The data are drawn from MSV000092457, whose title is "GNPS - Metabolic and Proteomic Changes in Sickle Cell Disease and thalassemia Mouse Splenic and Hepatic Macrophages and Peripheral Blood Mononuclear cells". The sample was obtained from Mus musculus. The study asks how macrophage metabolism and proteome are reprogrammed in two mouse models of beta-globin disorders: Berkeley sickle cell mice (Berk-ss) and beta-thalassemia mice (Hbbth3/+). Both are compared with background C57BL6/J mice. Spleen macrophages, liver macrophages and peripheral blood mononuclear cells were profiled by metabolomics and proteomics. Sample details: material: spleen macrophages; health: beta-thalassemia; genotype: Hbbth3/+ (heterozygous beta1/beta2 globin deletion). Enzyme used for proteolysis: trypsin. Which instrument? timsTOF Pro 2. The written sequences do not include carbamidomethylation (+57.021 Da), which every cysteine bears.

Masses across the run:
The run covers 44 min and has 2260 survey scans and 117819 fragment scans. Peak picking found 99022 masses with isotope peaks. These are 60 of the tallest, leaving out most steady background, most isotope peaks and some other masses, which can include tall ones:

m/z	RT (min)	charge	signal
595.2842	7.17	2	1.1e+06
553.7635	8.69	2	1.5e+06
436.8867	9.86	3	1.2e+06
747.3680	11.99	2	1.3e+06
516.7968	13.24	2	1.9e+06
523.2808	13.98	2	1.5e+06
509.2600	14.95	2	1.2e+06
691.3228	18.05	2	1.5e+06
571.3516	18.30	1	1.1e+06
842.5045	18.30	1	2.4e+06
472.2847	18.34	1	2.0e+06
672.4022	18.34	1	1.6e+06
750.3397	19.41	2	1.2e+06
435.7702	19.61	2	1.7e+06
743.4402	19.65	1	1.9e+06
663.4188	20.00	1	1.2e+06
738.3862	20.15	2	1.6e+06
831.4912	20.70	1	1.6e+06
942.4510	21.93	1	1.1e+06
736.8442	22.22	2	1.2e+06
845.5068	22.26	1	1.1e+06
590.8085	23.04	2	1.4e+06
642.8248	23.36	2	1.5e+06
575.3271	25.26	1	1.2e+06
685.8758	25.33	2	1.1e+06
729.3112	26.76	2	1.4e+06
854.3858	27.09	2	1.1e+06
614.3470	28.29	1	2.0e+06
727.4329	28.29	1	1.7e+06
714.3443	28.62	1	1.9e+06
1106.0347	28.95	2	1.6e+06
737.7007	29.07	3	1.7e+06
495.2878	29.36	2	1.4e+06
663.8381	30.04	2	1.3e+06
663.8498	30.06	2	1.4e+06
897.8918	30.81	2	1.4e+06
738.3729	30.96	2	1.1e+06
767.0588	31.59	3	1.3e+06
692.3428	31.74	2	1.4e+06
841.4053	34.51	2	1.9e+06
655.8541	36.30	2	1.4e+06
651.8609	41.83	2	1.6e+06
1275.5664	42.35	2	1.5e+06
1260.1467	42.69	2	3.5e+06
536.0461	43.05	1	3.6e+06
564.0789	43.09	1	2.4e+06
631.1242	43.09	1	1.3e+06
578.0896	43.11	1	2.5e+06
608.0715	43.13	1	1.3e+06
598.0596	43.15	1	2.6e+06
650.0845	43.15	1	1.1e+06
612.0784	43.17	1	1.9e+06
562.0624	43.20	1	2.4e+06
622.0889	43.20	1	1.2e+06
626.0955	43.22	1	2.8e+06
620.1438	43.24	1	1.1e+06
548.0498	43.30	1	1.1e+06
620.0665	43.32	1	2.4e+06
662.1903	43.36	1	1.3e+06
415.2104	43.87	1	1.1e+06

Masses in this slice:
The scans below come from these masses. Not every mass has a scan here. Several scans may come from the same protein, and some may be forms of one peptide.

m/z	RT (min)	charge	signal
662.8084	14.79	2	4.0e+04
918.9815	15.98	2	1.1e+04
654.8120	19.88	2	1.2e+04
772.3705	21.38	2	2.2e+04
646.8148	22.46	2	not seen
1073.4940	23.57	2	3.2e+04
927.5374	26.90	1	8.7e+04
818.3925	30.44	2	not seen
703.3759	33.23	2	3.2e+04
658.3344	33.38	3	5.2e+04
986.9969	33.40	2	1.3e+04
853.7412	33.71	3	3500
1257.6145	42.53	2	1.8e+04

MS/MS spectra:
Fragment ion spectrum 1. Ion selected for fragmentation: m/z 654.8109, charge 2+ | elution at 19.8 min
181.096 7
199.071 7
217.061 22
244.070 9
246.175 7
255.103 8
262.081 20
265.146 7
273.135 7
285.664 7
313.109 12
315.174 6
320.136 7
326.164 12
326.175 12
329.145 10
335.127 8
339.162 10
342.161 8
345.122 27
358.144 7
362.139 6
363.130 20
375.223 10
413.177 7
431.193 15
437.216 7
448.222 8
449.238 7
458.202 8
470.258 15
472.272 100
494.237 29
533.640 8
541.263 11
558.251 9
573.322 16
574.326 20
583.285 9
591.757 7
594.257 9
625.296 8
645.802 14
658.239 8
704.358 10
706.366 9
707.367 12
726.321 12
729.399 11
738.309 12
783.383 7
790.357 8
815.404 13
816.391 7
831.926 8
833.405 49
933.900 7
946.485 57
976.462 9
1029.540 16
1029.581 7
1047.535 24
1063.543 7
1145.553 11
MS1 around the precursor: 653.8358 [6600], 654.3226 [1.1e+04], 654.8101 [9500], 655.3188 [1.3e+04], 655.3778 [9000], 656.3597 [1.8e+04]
Interpretation: M[+15.9949]NTLEMTPEVK (prob. 99%)
Assigned peaks:
244.070: b2-H2O
246.175: y2
262.081: b2
345.122: b3-H2O
363.130: b3
375.223: y3
458.202: b4-H2O
472.272: y4
573.322: y5
645.802: p-H2O 2+
704.358: y6
815.404: y7-H2O
816.391: y7-NH3
833.405: y7
946.485: y8
1029.540: y9-H2O
1047.535: y9

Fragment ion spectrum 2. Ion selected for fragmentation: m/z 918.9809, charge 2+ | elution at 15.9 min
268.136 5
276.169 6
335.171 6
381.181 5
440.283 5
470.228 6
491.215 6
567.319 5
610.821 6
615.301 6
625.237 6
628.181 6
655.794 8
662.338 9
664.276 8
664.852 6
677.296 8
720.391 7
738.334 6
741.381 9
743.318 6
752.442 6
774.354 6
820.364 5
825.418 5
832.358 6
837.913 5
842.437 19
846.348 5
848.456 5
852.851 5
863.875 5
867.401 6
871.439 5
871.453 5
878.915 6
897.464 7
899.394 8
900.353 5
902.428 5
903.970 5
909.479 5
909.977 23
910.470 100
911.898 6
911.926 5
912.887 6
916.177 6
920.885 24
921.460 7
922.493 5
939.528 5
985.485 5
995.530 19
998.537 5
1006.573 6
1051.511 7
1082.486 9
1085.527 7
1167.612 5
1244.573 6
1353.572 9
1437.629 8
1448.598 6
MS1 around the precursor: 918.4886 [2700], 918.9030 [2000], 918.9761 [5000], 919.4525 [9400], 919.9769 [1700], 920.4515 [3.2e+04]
Interpretation: QRPASLVQDTAPAETPR (prob. 90%)
Assigned peaks:
470.228: y9-H2O 2+
741.381: y7
752.442: b7
825.418: y8-NH3
842.437: y8
909.977: p-H2O 2+
910.470: p-NH3 2+
995.530: b9
1085.527: y10
1167.612: b11

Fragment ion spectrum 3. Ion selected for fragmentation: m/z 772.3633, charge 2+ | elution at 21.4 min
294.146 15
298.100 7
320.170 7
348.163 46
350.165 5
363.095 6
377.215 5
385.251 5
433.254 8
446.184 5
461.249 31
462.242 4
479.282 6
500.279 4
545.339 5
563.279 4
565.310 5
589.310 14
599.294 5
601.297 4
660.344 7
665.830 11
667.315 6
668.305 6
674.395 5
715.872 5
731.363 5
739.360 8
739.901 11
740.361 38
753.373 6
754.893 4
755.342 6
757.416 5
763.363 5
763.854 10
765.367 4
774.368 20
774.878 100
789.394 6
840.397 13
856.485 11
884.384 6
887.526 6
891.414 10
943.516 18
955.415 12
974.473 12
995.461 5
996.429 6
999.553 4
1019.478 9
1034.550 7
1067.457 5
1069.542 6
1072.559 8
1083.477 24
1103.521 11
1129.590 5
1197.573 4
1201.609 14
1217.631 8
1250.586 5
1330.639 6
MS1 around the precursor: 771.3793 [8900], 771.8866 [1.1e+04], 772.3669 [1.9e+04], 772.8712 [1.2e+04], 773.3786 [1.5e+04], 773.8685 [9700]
Interpretation: [-18.0106]-EVHIQAENAEFM[+15.9949]K (prob. 70%)
Assigned peaks:
294.146: y2
320.170: a3
348.163: b3
433.254: a4
461.249: b4
589.310: b5
660.344: b6
667.315: y11 2+
740.361: p-CH4SO 2+
755.342: y6
763.363: p-H2O 2+
763.854: p-NH3 2+
789.394: b7
884.384: y7
955.415: y8
974.473: b9
1019.478: y9-CH4SO
1083.477: y9
1103.521: b10
1250.586: b11

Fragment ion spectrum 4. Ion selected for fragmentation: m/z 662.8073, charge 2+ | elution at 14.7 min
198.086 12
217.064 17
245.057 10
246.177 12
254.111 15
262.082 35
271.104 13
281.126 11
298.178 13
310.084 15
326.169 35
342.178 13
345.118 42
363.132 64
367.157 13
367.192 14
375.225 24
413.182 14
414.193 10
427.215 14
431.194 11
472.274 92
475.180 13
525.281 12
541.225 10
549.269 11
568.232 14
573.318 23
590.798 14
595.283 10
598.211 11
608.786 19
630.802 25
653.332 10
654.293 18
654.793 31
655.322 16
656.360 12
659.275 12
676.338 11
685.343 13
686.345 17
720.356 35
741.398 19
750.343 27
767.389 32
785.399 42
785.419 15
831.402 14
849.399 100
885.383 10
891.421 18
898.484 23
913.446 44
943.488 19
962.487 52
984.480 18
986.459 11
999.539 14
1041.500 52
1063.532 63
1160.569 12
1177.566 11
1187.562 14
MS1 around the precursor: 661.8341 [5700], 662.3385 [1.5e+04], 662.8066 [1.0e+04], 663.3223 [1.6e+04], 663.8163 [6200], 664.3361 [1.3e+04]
Against scan 1, the neutral mass is about 15.99 Da heavier. The peaks in common include scan 1's b2, b3, y2, y3, y4 and y5. Shifted by that mass: that scan's y6 to 720.356, y7 to 849.399, y8 to 962.487, y9 to 1063.532.
Interpretation: M[+15.9949]NTLEM[+15.9949]TPEVK (prob. 99%)
Assigned peaks:
198.086: b2-CH4SO
245.057: b2-NH3
246.177: y2
262.082: b2
326.169: int PEV
345.118: b3-H2O
363.132: b3
375.225: y3
427.215: int TPEV
472.274: y4
475.180: int EM[+15.9949]TP
573.318: y5
630.802: p-CH4SO 2+
654.293: p-NH3 2+
656.360: y6-CH4SO
720.356: y6
785.399: y7-CH4SO
831.402: y7-H2O
849.399: y7
898.484: y8-CH4SO
962.487: y8
1063.532: y9
1160.569: y10-NH3
1177.566: y10

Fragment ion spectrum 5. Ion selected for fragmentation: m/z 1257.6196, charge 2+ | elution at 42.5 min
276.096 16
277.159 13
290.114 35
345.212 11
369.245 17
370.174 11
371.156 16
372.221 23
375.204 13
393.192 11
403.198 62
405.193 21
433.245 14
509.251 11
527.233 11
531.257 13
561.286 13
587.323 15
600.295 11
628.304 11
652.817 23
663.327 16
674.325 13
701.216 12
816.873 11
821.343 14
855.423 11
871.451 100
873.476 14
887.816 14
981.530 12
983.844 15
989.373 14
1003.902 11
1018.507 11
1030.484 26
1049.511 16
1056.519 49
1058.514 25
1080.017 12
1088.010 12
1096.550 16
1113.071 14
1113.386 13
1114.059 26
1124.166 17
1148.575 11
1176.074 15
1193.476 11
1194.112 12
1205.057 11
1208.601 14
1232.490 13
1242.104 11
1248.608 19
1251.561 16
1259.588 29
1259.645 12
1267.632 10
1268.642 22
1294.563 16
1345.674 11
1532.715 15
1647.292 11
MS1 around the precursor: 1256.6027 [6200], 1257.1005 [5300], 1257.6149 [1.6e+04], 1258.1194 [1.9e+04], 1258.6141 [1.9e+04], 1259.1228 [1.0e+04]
Interpretation: AM[+15.9949]ALPSSGEGLAFFTFPNIDSPTK (prob. 90%)
Assigned peaks:
290.114: b3
345.212: y3
375.204: a4
403.198: b4
674.325: b7
871.451: y8
1018.507: y9
1030.484: b11
1056.519: y20 2+
1113.071: y21 2+
1148.575: y22 2+
1248.608: b13

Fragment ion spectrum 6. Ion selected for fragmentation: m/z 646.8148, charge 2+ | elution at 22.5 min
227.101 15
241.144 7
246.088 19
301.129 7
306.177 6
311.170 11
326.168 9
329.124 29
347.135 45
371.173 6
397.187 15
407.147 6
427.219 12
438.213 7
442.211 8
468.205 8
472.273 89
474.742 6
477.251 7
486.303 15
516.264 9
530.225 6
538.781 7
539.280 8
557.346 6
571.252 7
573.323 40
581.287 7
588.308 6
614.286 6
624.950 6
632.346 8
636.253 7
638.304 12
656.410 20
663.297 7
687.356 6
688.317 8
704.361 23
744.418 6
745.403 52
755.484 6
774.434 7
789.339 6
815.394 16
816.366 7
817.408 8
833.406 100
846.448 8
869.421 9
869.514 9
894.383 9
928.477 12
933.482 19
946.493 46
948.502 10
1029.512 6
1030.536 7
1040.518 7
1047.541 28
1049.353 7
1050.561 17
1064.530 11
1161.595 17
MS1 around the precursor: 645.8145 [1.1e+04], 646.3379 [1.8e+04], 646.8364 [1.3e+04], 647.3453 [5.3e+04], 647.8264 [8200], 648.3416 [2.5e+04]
Compared with scan 1, the neutral mass is about 15.99 Da lighter. Shared peaks include scan 1's y4, y5, y6, y7, y8 and y9. Shifted by that mass: that scan's b2 to 246.088, b3 to 347.135.
Interpretation: MNTLEMTPEVK (prob. 99%)
Assigned peaks:
227.101: int PE
246.088: b2
326.168: int PEV
329.124: b3-H2O
347.135: b3
427.219: int TPEV
442.211: b4-H2O
472.273: y4
571.252: b5-H2O
573.323: y5
581.287: y10 2+
638.304: p-NH3 2+
704.361: y6
815.394: y7-H2O
816.366: y7-NH3
833.406: y7
928.477: y8-H2O
946.493: y8
1029.512: y9-H2O
1047.541: y9
1161.595: y10

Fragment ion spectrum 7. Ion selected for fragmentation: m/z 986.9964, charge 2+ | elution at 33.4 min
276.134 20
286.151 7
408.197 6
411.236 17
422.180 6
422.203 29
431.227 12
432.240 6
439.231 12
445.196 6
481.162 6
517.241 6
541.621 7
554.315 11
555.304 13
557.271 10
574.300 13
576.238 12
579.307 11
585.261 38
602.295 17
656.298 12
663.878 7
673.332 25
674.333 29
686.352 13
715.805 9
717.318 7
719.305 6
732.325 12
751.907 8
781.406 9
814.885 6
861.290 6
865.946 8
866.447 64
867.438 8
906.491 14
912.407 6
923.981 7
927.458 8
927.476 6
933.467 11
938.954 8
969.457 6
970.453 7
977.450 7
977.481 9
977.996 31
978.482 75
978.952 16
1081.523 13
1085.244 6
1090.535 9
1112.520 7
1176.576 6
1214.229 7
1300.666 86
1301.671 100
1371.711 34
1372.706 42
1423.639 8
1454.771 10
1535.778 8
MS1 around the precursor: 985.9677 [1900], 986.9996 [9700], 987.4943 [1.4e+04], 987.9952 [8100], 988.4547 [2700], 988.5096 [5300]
Interpretation: QNPVYAPLYFPEELHR (prob. 90%)
Assigned peaks:
408.197: int YFP
411.236: a4
422.203: b4-NH3
431.227: int PVYA
439.231: b4
554.315: y4
574.300: a5
585.261: b5-NH3
602.295: b5
656.298: b6-NH3
673.332: b6
686.352: y11 2+
865.946: y14 2+
866.447: b8-NH3
927.476: y7
977.996: p-H2O 2+
978.482: p-NH3 2+
1090.535: y8
1176.576: b10-NH3
1300.666: y10
1301.671: y10 isotope
1371.711: y11
1372.706: y11 isotope

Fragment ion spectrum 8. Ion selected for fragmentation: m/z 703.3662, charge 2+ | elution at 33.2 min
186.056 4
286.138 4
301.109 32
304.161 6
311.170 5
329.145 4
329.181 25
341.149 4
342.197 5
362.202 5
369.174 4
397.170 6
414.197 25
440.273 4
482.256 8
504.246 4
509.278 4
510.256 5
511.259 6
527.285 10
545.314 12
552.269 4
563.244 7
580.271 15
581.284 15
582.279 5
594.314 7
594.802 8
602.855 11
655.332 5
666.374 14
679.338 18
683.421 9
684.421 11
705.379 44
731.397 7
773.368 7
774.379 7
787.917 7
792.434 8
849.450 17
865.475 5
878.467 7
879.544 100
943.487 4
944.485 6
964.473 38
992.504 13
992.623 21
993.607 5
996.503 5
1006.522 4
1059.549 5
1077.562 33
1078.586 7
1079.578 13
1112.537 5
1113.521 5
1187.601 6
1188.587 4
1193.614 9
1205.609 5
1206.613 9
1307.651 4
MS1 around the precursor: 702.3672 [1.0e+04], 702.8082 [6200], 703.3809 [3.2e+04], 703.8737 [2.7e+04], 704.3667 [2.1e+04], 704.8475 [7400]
Interpretation: SIQLDGLVW[+31.9898]GASK (prob. 90%)
Assigned peaks:
286.138: int LDG
311.170: b3-H2O
329.181: b3
362.202: y4
414.197: int QLDG
563.244: y5-NH3
580.271: y5
594.314: y11-H2O 2+
594.802: y11-NH3 2+
679.338: y6
792.434: y7
849.450: y8
964.473: y9
1059.549: y10-H2O
1077.562: y10
1187.601: y11-H2O
1188.587: y11-NH3
1205.609: y11

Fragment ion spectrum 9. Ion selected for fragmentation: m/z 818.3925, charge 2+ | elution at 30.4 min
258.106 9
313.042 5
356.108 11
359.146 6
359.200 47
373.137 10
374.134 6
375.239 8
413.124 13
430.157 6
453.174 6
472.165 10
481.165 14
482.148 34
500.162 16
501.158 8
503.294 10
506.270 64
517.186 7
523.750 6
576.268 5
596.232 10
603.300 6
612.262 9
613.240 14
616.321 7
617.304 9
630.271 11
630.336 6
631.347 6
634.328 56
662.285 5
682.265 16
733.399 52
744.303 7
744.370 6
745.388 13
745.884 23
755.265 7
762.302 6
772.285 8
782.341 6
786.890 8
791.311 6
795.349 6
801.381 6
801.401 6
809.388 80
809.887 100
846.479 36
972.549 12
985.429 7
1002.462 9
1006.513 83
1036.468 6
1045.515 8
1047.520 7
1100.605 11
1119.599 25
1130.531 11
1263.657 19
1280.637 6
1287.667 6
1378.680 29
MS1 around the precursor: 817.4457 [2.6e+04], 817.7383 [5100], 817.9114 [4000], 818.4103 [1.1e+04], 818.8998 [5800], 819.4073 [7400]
Interpretation: QEDGSLCLVQFPSR (prob. 99%)
Assigned peaks:
258.106: b2
356.108: b3-NH3
359.200: y3
373.137: b3
413.124: b4-NH3
430.157: b4
500.162: b5-NH3
506.270: y4
517.186: b5
612.262: b6-H2O
613.240: b6-NH3
616.321: y5-H2O
617.304: y5-NH3
630.271: b6
634.328: y5
733.399: y6
772.285: b7-H2O
809.388: p-H2O 2+
809.887: p-NH3 2+
846.479: y7
985.429: b9-NH3
1002.462: b9
1006.513: y8
1119.599: y9
1130.531: b10
1263.657: y11
1378.680: y12

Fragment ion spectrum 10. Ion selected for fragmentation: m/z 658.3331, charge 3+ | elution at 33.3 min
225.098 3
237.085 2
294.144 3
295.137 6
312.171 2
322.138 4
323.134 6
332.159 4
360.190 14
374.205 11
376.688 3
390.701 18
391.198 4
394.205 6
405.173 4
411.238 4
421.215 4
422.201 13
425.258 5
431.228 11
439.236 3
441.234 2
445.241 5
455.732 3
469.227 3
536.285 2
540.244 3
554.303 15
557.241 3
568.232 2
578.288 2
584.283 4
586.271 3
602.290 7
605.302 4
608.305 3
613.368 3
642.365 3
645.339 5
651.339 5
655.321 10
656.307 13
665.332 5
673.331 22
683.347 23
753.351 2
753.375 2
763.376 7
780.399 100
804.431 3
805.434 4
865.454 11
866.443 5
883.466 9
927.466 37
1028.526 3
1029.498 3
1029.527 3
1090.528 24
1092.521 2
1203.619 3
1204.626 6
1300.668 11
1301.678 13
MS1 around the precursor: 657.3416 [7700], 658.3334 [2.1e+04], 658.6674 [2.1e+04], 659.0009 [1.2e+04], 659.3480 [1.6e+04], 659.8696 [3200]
The same neutral mass as scan 7, in a different charge state and at about the same time. Shared peaks include scan 7's b5, b6, y4, y7, y8 and y10.
Interpretation: QNPVYAPLYFPEELHR (prob. 99%)
Assigned peaks:
225.098: b2-H2O
323.134: b3-NH3
332.159: int YAP
360.190: int PVY
374.205: int PLY
390.701: y6 2+
421.215: b4-H2O
422.201: b4-NH3
425.258: y3
431.228: int PVYA
445.241: int YAPL
469.227: int PEEL
554.303: y4
584.283: b5-H2O
602.290: b5
645.339: a6
655.321: b6-H2O
656.307: b6-NH3
665.332: y5-H2O
673.331: b6
683.347: y5
753.351: b7-NH3
763.376: y6-NH3
780.399: y6
865.454: b8-H2O
866.443: b8-NH3
883.466: b8
927.466: y7
1028.526: b9-H2O
1029.498: b9-NH3
1029.527: b9-H2O isotope
1090.528: y8
1203.619: y9
1300.668: y10
1301.678: y10 isotope

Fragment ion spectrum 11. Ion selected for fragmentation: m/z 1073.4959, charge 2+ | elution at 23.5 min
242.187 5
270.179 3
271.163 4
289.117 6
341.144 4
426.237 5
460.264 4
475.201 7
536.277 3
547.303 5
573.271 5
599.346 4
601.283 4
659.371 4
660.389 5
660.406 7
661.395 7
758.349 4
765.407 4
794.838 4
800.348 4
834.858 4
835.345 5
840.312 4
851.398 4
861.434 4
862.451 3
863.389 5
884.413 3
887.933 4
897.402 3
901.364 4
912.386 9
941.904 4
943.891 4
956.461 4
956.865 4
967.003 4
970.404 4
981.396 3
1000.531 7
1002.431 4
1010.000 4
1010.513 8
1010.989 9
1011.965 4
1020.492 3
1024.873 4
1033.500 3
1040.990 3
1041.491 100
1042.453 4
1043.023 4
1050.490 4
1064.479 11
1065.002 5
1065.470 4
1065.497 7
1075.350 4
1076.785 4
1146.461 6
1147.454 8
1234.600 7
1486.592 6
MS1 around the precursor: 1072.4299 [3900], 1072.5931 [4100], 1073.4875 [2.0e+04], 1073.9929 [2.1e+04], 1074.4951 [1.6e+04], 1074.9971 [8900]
Interpretation: [+42.0106]-M[+15.9949]ERPQPDSM[+15.9949]PQDLSEALK (prob. 90%)
Assigned peaks:
242.187: y2-H2O
341.144: int QPD
475.201: b3
547.303: y5
660.389: y6
800.348: b13 2+
834.858: b14-H2O 2+
835.345: b14-NH3 2+
912.386: b7
943.891: b16 2+
981.396: b8-H2O
1000.531: y9
1041.491: p-CH4SO 2+
1064.479: p-H2O 2+
1146.461: b9
1234.600: y11
1486.592: b12

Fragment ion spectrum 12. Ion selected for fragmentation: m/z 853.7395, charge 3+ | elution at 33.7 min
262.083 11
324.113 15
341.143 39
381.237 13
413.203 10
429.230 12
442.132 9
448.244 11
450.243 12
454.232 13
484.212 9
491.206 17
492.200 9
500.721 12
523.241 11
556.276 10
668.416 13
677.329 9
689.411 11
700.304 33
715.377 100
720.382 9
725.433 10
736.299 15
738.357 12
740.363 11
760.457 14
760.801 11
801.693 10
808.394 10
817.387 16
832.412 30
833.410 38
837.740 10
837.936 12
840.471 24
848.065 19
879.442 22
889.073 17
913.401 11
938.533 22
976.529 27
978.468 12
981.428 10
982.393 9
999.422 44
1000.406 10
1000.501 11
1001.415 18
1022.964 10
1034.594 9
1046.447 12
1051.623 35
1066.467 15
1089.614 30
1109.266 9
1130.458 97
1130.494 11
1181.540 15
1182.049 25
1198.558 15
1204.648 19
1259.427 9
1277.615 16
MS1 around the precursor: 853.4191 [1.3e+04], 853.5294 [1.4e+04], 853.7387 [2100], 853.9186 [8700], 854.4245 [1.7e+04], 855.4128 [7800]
Interpretation: [+42.0106]-M[+15.9949]ERPQPDSMPQDLSEALKEATK (prob. 90%)
Assigned peaks:
341.143: int QPD
448.244: y4
454.232: int PQDL
491.206: b8-H2O 2+
689.411: y6
700.304: b5
715.377: y13 2+
760.457: y7
832.412: p-CH4SO 3+
848.065: p-NH3 3+
976.529: y9
982.393: b8-NH3
999.422: b8
1066.467: b9-CH4SO
1089.614: y10
1130.458: b9
1198.558: b21-NH3 2+
1204.648: y11

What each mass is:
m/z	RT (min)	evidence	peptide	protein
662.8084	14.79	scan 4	M[+15.9949]NTLEM[+15.9949]TPEVK	Hmox1
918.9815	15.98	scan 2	QRPASLVQDTAPAETPR	Hmox1
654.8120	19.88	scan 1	M[+15.9949]NTLEMTPEVK	Hmox1
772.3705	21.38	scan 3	[-18.0106]-EVHIQAENAEFM[+15.9949]K (uncertain)	Hmox1, if the peptide is right
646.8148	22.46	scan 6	MNTLEMTPEVK	Hmox1
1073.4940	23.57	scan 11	[+42.0106]-M[+15.9949]ERPQPDSM[+15.9949]PQDLSEALK	Hmox1
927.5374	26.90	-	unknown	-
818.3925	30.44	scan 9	QEDGSLCLVQFPSR	Srp19
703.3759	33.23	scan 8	SIQLDGLVW[+31.9898]GASK	Eef1d
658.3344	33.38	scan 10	QNPVYAPLYFPEELHR	Hmox1
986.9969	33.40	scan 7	QNPVYAPLYFPEELHR	Hmox1
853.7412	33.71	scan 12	[+42.0106]-M[+15.9949]ERPQPDSMPQDLSEALKEATK	Hmox1
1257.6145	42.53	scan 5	AM[+15.9949]ALPSSGEGLAFFTFPNIDSPTK	Hmox1

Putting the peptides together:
- Scans 1, 2, 4, 5, 6, 7, 10, 11 and 12: 6 peptides of Heme oxygenase 1 (Hmox1, P14901). These scans cover residues 1-22, 70-85, 154-177, 186-196 and 238-254 of its 289 residues. Scan 3 may belong here too.